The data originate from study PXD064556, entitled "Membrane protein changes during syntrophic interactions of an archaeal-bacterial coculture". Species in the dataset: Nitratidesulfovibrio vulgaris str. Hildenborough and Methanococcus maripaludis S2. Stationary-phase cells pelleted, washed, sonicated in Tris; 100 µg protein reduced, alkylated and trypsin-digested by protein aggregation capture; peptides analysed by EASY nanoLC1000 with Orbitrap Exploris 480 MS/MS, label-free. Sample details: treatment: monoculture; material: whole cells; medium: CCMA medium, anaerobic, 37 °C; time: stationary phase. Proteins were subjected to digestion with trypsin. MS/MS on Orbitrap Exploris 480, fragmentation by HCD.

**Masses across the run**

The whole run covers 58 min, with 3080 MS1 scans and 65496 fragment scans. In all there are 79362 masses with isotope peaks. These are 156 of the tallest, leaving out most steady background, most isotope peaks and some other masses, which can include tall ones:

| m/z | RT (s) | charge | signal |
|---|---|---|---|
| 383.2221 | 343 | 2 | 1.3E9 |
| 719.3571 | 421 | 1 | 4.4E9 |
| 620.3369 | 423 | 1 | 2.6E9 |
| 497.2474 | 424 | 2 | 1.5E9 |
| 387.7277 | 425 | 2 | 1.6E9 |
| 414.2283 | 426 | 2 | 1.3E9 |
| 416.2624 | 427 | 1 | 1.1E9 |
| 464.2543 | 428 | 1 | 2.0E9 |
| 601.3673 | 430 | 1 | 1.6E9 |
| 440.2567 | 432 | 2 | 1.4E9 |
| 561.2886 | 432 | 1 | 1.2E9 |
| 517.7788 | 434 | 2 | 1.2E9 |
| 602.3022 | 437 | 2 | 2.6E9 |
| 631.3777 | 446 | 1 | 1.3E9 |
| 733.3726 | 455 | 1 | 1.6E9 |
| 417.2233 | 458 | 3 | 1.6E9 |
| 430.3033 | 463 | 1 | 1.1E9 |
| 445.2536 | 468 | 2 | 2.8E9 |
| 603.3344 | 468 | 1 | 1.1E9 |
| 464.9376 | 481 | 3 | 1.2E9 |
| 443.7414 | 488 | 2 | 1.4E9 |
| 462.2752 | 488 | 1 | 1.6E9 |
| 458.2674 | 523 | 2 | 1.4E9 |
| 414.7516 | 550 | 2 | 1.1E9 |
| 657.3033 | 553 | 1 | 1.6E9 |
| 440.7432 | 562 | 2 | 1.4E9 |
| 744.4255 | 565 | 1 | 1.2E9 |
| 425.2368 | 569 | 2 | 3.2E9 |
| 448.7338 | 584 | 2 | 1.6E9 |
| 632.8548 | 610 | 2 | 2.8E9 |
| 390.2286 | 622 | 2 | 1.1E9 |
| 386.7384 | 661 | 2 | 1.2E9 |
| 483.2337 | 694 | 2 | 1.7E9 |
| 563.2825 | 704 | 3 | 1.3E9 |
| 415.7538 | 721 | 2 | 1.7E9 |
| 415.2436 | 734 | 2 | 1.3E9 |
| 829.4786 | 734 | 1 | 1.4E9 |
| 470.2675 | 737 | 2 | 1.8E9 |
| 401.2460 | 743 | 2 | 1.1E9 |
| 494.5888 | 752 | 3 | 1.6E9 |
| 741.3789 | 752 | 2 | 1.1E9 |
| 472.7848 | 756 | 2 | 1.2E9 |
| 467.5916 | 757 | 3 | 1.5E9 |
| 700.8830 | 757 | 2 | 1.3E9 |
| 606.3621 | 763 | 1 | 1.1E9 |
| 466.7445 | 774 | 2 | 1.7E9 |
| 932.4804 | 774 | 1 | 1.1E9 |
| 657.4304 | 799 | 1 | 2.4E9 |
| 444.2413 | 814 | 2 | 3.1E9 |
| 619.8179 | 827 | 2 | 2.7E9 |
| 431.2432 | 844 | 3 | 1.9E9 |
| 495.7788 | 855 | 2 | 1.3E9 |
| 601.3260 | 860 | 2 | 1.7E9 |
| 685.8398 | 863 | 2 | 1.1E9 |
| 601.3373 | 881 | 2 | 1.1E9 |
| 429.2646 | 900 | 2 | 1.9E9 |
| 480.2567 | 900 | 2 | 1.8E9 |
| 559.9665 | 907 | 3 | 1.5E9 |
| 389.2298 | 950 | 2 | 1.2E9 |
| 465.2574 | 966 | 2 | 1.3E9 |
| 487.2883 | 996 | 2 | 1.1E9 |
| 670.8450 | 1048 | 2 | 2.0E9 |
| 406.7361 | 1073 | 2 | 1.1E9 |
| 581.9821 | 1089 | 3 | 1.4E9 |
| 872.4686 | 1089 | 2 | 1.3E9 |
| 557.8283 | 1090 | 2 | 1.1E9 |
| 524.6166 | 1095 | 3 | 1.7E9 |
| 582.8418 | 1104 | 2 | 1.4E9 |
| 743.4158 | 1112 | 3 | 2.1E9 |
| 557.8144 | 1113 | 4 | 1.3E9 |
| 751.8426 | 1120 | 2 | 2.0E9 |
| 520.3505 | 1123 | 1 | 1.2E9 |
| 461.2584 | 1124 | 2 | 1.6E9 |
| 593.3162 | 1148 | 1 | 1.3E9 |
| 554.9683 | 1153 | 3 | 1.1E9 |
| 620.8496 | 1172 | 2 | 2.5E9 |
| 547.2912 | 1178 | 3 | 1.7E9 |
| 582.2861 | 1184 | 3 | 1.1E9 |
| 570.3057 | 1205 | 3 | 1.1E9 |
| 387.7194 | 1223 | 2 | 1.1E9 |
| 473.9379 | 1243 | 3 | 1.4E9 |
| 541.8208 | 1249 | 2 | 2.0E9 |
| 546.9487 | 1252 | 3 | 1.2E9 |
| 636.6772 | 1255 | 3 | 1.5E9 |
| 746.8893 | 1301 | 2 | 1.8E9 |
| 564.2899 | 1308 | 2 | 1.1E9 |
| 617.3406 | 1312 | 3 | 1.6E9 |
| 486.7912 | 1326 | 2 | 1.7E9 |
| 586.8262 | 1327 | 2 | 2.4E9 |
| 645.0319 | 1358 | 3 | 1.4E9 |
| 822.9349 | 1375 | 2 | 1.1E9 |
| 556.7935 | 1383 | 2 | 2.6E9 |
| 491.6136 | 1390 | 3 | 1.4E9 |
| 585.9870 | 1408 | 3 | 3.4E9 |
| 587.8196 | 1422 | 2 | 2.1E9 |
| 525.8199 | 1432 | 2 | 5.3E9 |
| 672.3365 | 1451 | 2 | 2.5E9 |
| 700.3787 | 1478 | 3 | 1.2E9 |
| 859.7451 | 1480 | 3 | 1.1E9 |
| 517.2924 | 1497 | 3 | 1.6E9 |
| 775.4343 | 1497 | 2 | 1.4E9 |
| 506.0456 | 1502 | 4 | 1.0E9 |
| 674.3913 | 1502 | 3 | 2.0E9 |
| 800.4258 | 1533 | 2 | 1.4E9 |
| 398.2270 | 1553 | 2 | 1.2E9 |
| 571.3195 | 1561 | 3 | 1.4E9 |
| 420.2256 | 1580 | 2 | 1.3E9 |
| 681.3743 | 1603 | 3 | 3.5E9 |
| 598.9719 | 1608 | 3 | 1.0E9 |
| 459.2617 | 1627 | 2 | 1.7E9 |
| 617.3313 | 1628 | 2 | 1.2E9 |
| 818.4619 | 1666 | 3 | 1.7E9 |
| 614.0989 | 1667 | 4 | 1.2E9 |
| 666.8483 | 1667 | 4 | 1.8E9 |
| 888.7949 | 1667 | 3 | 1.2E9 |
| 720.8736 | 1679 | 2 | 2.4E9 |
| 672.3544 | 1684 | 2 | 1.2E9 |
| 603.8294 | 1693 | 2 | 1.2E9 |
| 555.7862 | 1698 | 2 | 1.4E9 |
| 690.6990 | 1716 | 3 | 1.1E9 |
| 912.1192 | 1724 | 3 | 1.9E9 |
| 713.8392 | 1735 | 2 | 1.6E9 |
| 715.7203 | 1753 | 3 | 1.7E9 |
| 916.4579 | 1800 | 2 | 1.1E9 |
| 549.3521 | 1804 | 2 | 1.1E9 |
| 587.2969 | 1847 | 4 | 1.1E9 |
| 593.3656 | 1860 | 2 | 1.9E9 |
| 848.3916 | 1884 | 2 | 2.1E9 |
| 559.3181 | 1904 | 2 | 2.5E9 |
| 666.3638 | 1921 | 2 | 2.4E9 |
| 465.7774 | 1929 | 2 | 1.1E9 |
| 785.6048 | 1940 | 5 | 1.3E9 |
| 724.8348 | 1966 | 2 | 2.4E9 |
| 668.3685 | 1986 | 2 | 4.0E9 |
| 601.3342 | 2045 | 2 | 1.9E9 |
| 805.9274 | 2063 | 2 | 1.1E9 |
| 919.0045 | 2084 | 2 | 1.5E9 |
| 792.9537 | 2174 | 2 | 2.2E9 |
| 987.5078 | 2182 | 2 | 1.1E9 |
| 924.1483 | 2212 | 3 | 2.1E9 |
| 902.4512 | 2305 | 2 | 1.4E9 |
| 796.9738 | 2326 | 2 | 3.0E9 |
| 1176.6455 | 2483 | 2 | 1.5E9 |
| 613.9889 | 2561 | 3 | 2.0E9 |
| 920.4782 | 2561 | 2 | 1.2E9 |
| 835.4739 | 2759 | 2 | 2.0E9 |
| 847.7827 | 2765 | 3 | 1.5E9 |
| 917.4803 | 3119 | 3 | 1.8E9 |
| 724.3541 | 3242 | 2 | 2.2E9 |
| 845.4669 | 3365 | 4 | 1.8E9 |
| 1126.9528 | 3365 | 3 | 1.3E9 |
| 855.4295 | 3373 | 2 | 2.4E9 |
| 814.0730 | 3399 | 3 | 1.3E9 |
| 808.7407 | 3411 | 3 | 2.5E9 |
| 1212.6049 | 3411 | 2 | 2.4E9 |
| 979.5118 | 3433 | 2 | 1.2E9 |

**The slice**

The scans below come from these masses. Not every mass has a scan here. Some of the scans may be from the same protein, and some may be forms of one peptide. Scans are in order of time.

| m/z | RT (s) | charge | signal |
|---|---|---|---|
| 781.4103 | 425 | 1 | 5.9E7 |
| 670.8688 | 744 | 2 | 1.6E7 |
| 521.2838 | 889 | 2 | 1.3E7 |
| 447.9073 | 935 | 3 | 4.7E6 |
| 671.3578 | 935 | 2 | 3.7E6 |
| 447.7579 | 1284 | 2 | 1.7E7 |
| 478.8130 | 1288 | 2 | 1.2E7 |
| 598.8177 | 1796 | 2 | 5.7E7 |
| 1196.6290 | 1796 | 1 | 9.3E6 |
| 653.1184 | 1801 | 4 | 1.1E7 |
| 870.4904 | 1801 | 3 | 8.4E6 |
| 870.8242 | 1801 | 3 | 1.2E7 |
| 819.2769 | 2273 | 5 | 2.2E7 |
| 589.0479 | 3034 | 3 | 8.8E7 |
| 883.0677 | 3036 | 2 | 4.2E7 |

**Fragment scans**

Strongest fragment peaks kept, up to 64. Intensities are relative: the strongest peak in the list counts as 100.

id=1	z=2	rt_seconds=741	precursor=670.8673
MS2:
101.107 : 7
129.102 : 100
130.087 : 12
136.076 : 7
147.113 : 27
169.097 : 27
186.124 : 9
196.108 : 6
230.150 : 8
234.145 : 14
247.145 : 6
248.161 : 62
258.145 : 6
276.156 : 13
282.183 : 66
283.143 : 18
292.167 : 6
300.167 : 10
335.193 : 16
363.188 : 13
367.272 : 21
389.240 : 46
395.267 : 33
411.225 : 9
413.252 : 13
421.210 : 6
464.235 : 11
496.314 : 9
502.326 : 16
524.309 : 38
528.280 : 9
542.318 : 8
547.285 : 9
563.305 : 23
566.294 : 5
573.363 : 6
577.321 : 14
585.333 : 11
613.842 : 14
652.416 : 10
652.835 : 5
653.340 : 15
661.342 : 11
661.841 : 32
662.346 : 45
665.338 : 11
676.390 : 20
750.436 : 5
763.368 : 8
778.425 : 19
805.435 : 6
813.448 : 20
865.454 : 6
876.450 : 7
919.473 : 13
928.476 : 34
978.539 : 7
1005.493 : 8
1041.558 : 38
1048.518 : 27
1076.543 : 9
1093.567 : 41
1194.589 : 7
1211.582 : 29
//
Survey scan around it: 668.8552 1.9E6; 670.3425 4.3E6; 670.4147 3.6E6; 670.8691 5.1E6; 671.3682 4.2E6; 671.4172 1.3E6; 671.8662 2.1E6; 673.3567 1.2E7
Match: NGKIDHISIDTK
Est. probability: 99%
Fragment ions: {"101.107": "imm. K", "129.102": "y1-H2O", "130.087": "y1-NH3", "147.113": "y1", "186.124": "internal GK", "230.150": "y2-H2O", "248.161": "y2", "283.143": "b3-NH3", "300.167": "b3", "363.188": "y3", "413.252": "b4", "528.280": "b5", "547.285": "b10++", "563.305": "y5", "585.333": "y10++", "613.842": "y11++", "662.346": "prec-NH3++", "665.338": "b6", "676.390": "y6", "778.425": "b7", "813.448": "y7", "865.454": "b8", "928.476": "y8", "978.539": "b9", "1041.558": "y9", "1076.543": "b10-NH3", "1093.567": "b10"}
Likely co-fragmented peptide: KYENEVLETSK (2+), giving y2 234.145, b2 292.167, y3 335.193, b3 421.210, y4 464.235, y5 577.321, b6 763.368, y7 805.435, b7 876.450, y8 919.473, b8 1005.493, y9 1048.518, y10 1211.582

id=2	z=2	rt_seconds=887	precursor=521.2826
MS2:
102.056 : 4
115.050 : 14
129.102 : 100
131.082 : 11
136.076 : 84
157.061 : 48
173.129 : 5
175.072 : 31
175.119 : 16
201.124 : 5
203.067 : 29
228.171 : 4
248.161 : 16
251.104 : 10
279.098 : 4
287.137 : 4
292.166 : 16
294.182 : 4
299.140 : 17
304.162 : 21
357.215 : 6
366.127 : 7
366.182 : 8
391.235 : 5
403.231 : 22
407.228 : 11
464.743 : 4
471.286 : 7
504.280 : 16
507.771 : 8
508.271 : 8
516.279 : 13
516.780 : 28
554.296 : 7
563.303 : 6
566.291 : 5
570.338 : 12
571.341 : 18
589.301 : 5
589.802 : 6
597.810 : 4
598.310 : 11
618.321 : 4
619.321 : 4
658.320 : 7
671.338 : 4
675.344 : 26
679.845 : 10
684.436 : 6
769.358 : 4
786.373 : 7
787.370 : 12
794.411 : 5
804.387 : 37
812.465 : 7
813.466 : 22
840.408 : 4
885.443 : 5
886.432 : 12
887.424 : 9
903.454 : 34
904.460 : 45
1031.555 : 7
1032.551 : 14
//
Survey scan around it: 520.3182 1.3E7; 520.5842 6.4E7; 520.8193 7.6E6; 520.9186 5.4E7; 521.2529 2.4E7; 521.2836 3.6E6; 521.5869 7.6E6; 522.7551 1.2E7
Relative to scan 1, the neutral mass is about 299.17 Da lighter. Shared peaks include that scan's y2 and y5. Moved by the same mass: scan 1's b8 to 566.291 (b5 here), b10 to 794.411 (b7 here).
Match: IDHISIDTK
Est. probability: 90%
Fragment ions: {"129.102": "y1-H2O", "201.124": "a2", "248.161": "y2", "366.182": "b3", "407.228": "y7++", "464.743": "y8++", "563.303": "y5", "566.291": "b5", "794.411": "b7"}
Likely co-fragmented peptide: SDYYKVEGNTVER (3+), giving y1 175.119, b2 203.067, y2 304.162, y3 403.231, y4 504.280, y5 618.321, y6 675.344, y7 804.387, y8 903.454, y9 1031.555

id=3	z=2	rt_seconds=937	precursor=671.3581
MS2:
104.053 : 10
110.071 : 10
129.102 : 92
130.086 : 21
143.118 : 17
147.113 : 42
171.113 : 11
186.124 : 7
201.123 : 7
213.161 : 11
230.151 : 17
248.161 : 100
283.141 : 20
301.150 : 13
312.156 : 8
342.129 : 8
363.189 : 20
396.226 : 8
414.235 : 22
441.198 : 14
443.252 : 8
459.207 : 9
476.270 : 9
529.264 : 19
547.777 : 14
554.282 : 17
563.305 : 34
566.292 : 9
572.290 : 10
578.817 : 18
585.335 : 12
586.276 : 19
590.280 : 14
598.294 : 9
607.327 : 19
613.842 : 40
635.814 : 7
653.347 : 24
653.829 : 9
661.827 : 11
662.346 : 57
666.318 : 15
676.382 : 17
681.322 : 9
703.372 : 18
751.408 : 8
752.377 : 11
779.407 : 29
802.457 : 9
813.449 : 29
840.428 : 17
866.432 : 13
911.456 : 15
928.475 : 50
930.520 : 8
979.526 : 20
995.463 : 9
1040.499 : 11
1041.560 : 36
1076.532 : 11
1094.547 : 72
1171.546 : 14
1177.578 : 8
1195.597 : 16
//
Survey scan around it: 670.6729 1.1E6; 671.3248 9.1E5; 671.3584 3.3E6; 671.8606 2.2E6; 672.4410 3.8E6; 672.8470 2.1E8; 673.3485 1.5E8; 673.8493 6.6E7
Compared with scan 1, the neutral mass is about 0.98 Da heavier. Shared peaks include scan 1's y3, y5, y6, y7, y8, y9, y10++ and y11++. Shifted by that mass: scan 1's b3 to 301.150, b4 to 414.235, b5 to 529.264, b6 to 666.318, b7 to 779.407.
Match: N[Deamidated]GKIDHISIDTK
Est. probability: 99%
Fragment ions: {"110.071": "imm. H", "129.102": "y1-H2O", "130.086": "y1-NH3", "147.113": "y1", "186.124": "internal GK", "201.123": "internal IS", "230.151": "y2-H2O", "248.161": "y2", "283.141": "b3-H2O", "301.150": "b3", "363.189": "y3", "396.226": "b4-H2O", "414.235": "b4", "476.270": "y4", "529.264": "b5", "547.777": "b10++", "563.305": "y5", "585.335": "y10++", "598.294": "b11++", "613.842": "y11++", "662.346": "prec-H2O++", "666.318": "b6", "676.382": "y6", "751.408": "a7", "779.407": "b7", "813.449": "y7", "866.432": "b8", "911.456": "y8-NH3", "928.475": "y8", "979.526": "b9", "1041.560": "y9", "1076.532": "b10-H2O", "1094.547": "b10", "1177.578": "b11-H2O", "1195.597": "b11"}

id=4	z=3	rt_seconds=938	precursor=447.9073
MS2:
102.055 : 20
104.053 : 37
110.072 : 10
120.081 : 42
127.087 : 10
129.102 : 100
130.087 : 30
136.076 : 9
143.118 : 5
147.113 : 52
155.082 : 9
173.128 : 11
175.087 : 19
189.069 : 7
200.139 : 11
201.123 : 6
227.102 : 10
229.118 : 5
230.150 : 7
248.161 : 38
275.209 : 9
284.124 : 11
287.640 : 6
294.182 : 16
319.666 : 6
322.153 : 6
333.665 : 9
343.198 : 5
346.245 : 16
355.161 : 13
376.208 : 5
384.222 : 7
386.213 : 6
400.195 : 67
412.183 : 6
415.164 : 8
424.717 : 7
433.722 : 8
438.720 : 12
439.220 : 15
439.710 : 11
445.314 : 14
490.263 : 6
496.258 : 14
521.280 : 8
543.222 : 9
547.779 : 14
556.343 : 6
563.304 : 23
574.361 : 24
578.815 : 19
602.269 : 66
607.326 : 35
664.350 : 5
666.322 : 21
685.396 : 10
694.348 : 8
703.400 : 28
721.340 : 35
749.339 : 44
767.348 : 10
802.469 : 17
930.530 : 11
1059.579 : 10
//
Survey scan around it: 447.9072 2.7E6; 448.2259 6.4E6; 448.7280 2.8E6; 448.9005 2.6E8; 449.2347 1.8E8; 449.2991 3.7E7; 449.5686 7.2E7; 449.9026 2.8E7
The same neutral mass as scan 3, in a different charge state and at about the same time. The peaks in common include scan 3's b6, b10++, y1, y2 and y5.
Match: N[Deamidated]GKIDHISIDTK
Est. probability: 95%
Fragment ions: {"110.072": "imm. H", "129.102": "y1-H2O", "130.087": "y1-NH3", "147.113": "y1", "230.150": "y2-H2O", "248.161": "y2", "284.124": "b3-NH3", "333.665": "b6++", "424.717": "b8-H2O++", "433.722": "b8++", "490.263": "b9++", "521.280": "y9++", "547.779": "b10++", "563.304": "y5", "666.322": "b6"}

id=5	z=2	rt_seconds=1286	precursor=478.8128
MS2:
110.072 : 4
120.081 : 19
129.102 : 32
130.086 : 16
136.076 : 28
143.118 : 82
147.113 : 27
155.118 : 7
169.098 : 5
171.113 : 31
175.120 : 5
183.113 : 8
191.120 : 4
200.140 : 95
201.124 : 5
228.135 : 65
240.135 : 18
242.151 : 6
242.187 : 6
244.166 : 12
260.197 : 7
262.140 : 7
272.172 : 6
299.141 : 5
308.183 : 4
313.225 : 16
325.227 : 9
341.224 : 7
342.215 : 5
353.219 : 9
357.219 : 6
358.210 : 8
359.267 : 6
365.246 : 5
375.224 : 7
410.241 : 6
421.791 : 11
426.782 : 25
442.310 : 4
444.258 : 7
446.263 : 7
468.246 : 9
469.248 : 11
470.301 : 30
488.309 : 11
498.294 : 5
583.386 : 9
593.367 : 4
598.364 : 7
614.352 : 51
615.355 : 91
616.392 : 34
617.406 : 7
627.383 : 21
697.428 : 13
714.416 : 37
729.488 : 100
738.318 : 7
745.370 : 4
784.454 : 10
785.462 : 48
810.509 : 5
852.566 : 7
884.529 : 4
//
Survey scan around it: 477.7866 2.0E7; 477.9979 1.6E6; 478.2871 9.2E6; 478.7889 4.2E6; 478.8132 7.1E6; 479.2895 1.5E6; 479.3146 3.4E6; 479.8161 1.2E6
Match: NIIKEVLK
Est. probability: 99%
Fragment ions: {"129.102": "y1-H2O", "130.086": "y1-NH3", "147.113": "y1", "200.140": "a2", "228.135": "b2", "242.187": "y2-H2O", "260.197": "y2", "313.225": "a3", "359.267": "y3", "365.246": "y6++", "421.791": "y7++", "470.301": "prec-NH3++", "488.309": "y4", "598.364": "b5", "697.428": "b6", "729.488": "y6", "810.509": "b7"}

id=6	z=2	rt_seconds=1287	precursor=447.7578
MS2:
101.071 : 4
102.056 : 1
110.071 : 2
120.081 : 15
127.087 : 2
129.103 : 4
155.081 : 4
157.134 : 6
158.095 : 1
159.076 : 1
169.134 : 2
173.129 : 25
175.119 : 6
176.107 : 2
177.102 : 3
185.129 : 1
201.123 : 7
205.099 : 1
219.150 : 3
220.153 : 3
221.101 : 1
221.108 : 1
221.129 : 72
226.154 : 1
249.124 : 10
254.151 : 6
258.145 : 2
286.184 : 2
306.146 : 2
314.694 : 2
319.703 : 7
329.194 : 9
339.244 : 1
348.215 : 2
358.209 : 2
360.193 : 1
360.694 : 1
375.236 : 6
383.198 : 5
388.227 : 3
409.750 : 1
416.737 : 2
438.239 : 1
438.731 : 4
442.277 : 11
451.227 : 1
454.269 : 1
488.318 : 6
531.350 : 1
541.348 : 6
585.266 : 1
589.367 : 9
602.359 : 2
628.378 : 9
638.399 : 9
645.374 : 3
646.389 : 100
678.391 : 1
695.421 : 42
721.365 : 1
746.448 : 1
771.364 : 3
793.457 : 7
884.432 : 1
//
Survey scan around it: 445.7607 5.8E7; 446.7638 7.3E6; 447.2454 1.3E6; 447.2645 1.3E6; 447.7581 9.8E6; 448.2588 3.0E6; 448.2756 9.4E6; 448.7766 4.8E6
Match: TFGTITVR
Est. probability: 99%
Fragment ions: {"120.081": "imm. F", "158.095": "y1-NH3", "159.076": "internal GT", "175.119": "y1", "177.102": "internal FG-CO", "205.099": "internal FG", "221.129": "a2", "249.124": "b2", "286.184": "y5-H2O++", "306.146": "b3", "314.694": "y6-H2O++", "358.209": "y3-NH3", "375.236": "y3", "388.227": "y7-H2O++", "488.318": "y4", "589.367": "y5", "628.378": "y6-H2O", "646.389": "y6", "793.457": "y7"}
Likely co-fragmented peptide: SLGPVLGPR (2+), giving b2 201.123, b3 258.145, y3 329.194, y4 442.277, b5 454.269, y5 541.348, y6 638.399, y7 695.421

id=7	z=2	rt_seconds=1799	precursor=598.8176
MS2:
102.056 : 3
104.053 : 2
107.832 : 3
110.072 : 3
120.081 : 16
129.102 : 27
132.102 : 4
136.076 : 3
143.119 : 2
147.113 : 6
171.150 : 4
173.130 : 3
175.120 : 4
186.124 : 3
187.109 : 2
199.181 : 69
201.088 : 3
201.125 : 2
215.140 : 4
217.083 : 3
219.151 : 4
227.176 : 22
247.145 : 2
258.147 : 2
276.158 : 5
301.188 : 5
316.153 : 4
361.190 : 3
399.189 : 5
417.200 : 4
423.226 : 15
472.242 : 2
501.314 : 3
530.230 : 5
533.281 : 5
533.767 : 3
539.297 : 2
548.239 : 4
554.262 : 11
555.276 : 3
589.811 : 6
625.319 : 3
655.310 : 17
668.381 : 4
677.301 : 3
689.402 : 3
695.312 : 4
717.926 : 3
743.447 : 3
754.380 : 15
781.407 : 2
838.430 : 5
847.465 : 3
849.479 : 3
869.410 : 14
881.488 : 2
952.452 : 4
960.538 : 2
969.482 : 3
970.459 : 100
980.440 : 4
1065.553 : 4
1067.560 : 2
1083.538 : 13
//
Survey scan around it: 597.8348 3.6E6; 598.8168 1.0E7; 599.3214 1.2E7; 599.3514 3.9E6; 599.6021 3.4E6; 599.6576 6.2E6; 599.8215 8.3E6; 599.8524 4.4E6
Match: IITDVTMFEK
Est. probability: 99%
Fragment ions: {"102.056": "imm. E", "104.053": "imm. M", "120.081": "imm. F", "129.102": "y1-H2O", "147.113": "y1", "173.130": "internal VT-CO", "199.181": "a2", "201.125": "internal VT", "215.140": "internal IT", "217.083": "internal TD", "227.176": "b2", "258.147": "y2-H2O", "276.158": "y2", "316.153": "internal TDV", "417.200": "internal TDVT", "423.226": "y3", "533.767": "y9-NH3++", "554.262": "y4", "589.811": "prec-H2O++", "655.310": "y5", "754.380": "y6", "869.410": "y7", "952.452": "y8-H2O", "970.459": "y8", "1083.538": "y9"}

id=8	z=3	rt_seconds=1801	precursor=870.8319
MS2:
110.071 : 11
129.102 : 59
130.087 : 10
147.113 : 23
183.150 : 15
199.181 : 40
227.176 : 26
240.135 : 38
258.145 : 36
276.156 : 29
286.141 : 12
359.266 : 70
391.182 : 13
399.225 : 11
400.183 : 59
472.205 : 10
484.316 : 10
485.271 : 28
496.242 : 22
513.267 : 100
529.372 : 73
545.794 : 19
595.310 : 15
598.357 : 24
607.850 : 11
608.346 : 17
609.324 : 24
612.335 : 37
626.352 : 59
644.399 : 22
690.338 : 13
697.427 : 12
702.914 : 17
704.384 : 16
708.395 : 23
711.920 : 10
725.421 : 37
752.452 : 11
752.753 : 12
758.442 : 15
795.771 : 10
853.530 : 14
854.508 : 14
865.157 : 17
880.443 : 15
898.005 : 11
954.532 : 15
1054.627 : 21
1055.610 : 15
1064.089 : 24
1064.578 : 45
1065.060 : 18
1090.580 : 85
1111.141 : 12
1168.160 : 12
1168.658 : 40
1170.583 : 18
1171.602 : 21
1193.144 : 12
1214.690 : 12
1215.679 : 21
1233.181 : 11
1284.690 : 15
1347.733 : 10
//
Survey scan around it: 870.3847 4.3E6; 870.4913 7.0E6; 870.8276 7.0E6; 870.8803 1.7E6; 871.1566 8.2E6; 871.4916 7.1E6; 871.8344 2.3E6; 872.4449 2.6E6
Match: LIEKPKFEEVIITDHITLVDEK isolated at M+1
Est. probability: 90%
Fragment ions: {"110.071": "imm. H", "129.102": "y1-H2O", "130.087": "y1-NH3", "147.113": "y1", "199.181": "a2", "227.176": "b2", "258.145": "y2-H2O", "276.156": "y2", "391.182": "y3", "484.316": "b4", "704.384": "y6", "711.920": "b12-NH3++", "954.532": "y8"}

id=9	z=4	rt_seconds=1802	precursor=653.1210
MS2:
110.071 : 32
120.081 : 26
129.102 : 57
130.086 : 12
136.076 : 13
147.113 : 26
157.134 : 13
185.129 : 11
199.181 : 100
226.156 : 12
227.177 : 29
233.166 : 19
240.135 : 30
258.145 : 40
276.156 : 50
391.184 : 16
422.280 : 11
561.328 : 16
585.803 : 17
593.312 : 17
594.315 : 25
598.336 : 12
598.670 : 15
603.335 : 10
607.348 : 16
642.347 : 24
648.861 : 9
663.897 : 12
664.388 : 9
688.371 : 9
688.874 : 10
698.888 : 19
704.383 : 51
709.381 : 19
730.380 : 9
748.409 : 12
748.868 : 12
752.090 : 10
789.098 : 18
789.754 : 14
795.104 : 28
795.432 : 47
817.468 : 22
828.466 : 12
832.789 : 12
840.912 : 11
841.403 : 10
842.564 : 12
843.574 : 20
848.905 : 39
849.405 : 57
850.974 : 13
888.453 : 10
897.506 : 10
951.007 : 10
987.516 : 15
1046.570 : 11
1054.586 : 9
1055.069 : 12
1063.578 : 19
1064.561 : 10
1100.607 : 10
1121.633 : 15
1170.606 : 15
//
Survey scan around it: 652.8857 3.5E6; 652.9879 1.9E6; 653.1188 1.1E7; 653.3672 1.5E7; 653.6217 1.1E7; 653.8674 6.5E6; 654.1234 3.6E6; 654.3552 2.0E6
Match: LIEKPKFEEVIITDHITLVDEK
Est. probability: 99%
Fragment ions: {"110.071": "imm. H", "120.081": "imm. F", "129.102": "y1-H2O", "130.086": "y1-NH3", "147.113": "y1", "199.181": "a2", "226.156": "internal KP", "227.177": "b2", "258.145": "y2-H2O", "276.156": "y2", "391.184": "y3", "585.803": "y10++", "598.336": "b15+++", "598.670": "b15+++ 13C", "603.335": "y5", "607.348": "b10++", "642.347": "y11++", "648.861": "prec-NH3++++", "663.897": "b11++", "698.888": "y12++", "704.383": "y6", "709.381": "y18+++", "730.380": "internal PKFEEV", "748.409": "y13++", "752.090": "y19+++", "795.104": "y20+++", "795.432": "y20+++ 13C", "817.468": "y7", "828.466": "b14++", "832.789": "y21+++", "951.007": "y16++", "1054.586": "y18-H2O++", "1055.069": "y18-NH3++", "1063.578": "y18++", "1170.606": "y10"}

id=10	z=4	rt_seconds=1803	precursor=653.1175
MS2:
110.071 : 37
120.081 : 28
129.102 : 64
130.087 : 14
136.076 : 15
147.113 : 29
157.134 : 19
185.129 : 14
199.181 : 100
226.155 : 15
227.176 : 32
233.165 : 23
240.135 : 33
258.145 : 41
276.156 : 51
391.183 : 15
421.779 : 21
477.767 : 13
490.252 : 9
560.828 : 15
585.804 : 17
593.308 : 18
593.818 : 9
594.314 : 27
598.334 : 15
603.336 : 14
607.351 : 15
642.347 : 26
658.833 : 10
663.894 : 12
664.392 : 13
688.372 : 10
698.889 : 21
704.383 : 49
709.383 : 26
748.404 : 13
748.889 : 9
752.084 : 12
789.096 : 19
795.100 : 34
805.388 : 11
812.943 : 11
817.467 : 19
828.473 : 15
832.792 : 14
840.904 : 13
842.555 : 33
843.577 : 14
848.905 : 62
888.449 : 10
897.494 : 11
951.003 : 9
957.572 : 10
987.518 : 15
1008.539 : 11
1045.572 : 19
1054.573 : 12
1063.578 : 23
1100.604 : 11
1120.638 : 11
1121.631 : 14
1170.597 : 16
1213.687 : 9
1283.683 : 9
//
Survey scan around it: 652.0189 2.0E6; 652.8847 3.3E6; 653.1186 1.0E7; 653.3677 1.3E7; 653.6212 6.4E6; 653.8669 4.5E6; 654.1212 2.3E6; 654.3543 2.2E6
Same precursor as scan 9 and at about the same time. Recurring here: scan 9's y11++, y12++, y16++, y18++, y18+++, y19+++, y20+++ and y21+++.
Match: LIEKPKFEEVIITDHITLVDEK
Est. probability: 99%
Fragment ions: {"110.071": "imm. H", "120.081": "imm. F", "129.102": "y1-H2O", "130.087": "y1-NH3", "147.113": "y1", "199.181": "a2", "226.155": "internal KP", "227.176": "b2", "258.145": "y2-H2O", "276.156": "y2", "391.183": "y3", "477.767": "y8++", "490.252": "y4", "585.804": "y10++", "598.334": "b15+++", "603.336": "y5", "607.351": "b10++", "642.347": "y11++", "663.894": "b11++", "664.392": "b11++ 13C", "698.889": "y12++", "704.383": "y6", "709.383": "y18+++", "752.084": "y19+++", "795.100": "y20+++", "812.943": "y14++", "817.467": "y7", "828.473": "b14++", "832.792": "y21+++", "951.003": "y16++", "1054.573": "y18-H2O++", "1063.578": "y18++", "1170.597": "y10", "1213.687": "b10", "1283.683": "y11"}

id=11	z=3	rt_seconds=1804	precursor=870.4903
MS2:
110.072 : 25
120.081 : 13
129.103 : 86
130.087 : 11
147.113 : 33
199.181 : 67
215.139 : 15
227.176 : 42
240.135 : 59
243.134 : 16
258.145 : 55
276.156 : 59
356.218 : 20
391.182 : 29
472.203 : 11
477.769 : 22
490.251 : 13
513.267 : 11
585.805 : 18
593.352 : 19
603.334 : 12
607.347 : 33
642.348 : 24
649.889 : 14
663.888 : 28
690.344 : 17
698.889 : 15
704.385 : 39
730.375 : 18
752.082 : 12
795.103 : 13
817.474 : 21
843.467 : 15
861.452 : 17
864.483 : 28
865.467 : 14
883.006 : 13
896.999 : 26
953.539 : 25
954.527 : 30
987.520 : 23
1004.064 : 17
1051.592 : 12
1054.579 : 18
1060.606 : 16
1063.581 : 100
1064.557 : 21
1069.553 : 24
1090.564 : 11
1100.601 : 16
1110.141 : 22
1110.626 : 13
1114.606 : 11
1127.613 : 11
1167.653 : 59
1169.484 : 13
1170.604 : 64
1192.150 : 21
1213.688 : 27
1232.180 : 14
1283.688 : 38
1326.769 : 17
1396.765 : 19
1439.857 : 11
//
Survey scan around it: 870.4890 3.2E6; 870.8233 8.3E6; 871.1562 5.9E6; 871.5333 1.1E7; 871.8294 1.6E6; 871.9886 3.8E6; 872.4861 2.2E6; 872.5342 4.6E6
The same neutral mass as scan 9, at another charge and at about the same time. Recurring here: that scan's y7, y10, y10++, y11++, y12++, y18++, y19+++ and y20+++.
Match: LIEKPKFEEVIITDHITLVDEK
Est. probability: 99%
Fragment ions: {"110.072": "imm. H", "120.081": "imm. F", "129.103": "y1-H2O", "130.087": "y1-NH3", "147.113": "y1", "199.181": "a2", "215.139": "internal IT", "227.176": "b2", "243.134": "internal IE", "258.145": "y2-H2O", "276.156": "y2", "356.218": "b3", "391.182": "y3", "477.769": "y8++", "490.251": "y4", "585.805": "y10++", "603.334": "y5", "607.347": "b10++", "642.348": "y11++", "663.888": "b11++", "698.889": "y12++", "704.385": "y6", "730.375": "internal PKFEEV", "752.082": "y19+++", "795.103": "y20+++", "817.474": "y7", "864.483": "prec-H2O+++", "896.999": "b15++", "953.539": "b16++", "954.527": "y8", "1004.064": "b17++", "1051.592": "b18-H2O++", "1054.579": "y18-H2O++", "1060.606": "b18++", "1063.581": "y18++", "1069.553": "y9", "1110.141": "b19++", "1127.613": "y19++", "1167.653": "b20++", "1170.604": "y10", "1192.150": "y20++", "1213.688": "b10", "1232.180": "b21++", "1283.688": "y11", "1326.769": "b11", "1396.765": "y12", "1439.857": "b12"}

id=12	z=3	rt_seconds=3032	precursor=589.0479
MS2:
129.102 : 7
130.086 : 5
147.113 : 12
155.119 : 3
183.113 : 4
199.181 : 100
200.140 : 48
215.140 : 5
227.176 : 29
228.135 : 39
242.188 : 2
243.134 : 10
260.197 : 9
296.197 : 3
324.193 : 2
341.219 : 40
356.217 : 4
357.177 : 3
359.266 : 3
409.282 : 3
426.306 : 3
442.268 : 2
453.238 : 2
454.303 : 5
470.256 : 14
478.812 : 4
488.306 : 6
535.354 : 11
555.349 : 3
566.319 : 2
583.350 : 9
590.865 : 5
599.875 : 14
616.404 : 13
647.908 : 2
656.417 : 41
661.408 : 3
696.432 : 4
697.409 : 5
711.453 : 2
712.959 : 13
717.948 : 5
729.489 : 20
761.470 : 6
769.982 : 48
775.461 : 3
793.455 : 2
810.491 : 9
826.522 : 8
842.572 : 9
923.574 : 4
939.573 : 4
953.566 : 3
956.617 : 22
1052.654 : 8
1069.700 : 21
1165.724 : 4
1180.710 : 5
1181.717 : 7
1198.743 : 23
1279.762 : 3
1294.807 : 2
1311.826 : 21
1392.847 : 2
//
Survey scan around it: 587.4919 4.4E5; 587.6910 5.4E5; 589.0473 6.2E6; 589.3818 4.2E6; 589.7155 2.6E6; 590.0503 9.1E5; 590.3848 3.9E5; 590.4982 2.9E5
Compared with scan 5, the neutral mass is about 808.51 Da heavier. Recurring here: that scan's y1, y2, y3, y4 and y6.
Match: LINILELNIIKEVLK
Est. probability: 99%
Fragment ions: {"129.102": "y1-H2O", "130.086": "y1-NH3", "147.113": "y1", "199.181": "a2", "200.140": "internal IN-CO", "215.140": "internal LE-CO", "227.176": "b2", "228.135": "internal IN", "242.188": "y2-H2O", "243.134": "internal LE", "260.197": "y2", "324.193": "b3-NH3", "341.219": "b3", "356.217": "internal ILE", "357.177": "internal ELN", "359.266": "y3", "426.306": "a4", "454.303": "b4", "478.812": "y8++", "488.306": "y4", "535.354": "y9++", "590.865": "y10-H2O++", "599.875": "y10++", "616.404": "y5", "647.908": "y11-NH3++", "656.417": "y11++", "696.432": "b6", "712.959": "y12++", "729.489": "y6", "761.470": "y13-NH3++", "769.982": "y13++", "826.522": "y14++", "842.572": "y7", "956.617": "y8", "1069.700": "y9", "1181.717": "y10-NH3", "1198.743": "y10", "1294.807": "y11-NH3", "1311.826": "y11"}

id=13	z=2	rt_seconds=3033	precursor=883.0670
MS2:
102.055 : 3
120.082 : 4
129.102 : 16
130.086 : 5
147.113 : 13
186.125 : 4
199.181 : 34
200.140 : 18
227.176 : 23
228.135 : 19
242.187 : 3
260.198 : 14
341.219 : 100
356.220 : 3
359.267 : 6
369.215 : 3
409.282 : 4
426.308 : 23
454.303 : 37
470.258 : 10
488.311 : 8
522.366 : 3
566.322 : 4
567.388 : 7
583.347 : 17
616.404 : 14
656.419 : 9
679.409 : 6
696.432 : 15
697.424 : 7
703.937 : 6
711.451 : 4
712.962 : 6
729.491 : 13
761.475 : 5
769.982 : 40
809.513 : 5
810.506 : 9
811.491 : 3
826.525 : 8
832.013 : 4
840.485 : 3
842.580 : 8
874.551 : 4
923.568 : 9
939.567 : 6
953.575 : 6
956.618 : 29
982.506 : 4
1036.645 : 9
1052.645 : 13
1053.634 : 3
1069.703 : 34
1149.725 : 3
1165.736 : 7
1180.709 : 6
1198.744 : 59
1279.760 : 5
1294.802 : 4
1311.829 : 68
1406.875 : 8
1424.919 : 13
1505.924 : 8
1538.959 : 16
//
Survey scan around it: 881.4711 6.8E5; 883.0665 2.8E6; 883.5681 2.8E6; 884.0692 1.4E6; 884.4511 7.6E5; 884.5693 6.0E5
The same neutral mass as scan 12, in a different charge state and at about the same time. The peaks in common include that scan's y8, y9, y10, y11, y11++, y12++, y13++ and y14++.
Match: LINILELNIIKEVLK
Est. probability: 99%
Fragment ions: {"102.055": "imm. E", "129.102": "y1-H2O", "130.086": "y1-NH3", "147.113": "y1", "199.181": "a2", "200.140": "internal IN-CO", "227.176": "b2", "228.135": "internal IN", "242.187": "y2-H2O", "260.198": "y2", "341.219": "b3", "356.220": "internal ILE", "359.267": "y3", "426.308": "a4", "454.303": "b4", "488.311": "y4", "567.388": "b5", "616.404": "y5", "656.419": "y11++", "679.409": "b6-NH3", "696.432": "b6", "703.937": "b12++", "712.962": "y12++", "729.491": "y6", "761.475": "y13-NH3++", "769.982": "y13++", "809.513": "b7", "826.525": "y14++", "842.580": "y7", "874.551": "prec-NH3++", "923.568": "b8", "956.618": "y8", "1036.645": "b9", "1069.703": "y9", "1149.725": "b10", "1198.744": "y10", "1294.802": "y11-NH3", "1311.829": "y11", "1406.875": "b12", "1424.919": "y12", "1505.924": "b13", "1538.959": "y13"}

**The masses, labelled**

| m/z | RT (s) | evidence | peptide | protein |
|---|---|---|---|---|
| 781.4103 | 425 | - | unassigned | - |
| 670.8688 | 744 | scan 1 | NGKIDHISIDTK | CBS domain Related protein (Q6M051) |
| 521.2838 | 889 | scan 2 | IDHISIDTK | CBS domain Related protein (Q6M051) |
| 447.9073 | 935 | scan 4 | N[Deamidated]GKIDHISIDTK | CBS domain Related protein (Q6M051) |
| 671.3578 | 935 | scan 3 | N[Deamidated]GKIDHISIDTK | CBS domain Related protein (Q6M051) |
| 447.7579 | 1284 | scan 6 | TFGTITVR | CBS domain Related protein (Q6M051) |
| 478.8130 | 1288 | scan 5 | NIIKEVLK | CBS domain Related protein (Q6M051) |
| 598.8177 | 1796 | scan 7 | IITDVTMFEK | CBS domain Related protein (Q6M051) |
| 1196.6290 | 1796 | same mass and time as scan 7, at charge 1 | IITDVTMFEK | CBS domain Related protein (Q6M051) |
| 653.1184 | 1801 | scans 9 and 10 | LIEKPKFEEVIITDHITLVDEK | CBS domain Related protein (Q6M051) |
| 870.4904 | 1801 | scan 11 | LIEKPKFEEVIITDHITLVDEK | CBS domain Related protein (Q6M051) |
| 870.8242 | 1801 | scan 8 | LIEKPKFEEVIITDHITLVDEK isolated at M+1 | CBS domain Related protein (Q6M051) |
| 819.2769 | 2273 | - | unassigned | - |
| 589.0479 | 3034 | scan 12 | LINILELNIIKEVLK | CBS domain Related protein (Q6M051) |
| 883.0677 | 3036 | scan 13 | LINILELNIIKEVLK | CBS domain Related protein (Q6M051) |

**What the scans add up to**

- Scans 1, 2, 3, 4, 5, 6, 7, 8, 9, 10, 11, 12 and 13: 7 peptides of CBS domain Related protein (MMP0420, Q6M051). These scans cover residues 244-292, 298-307 and 311-318 of its 321 residues.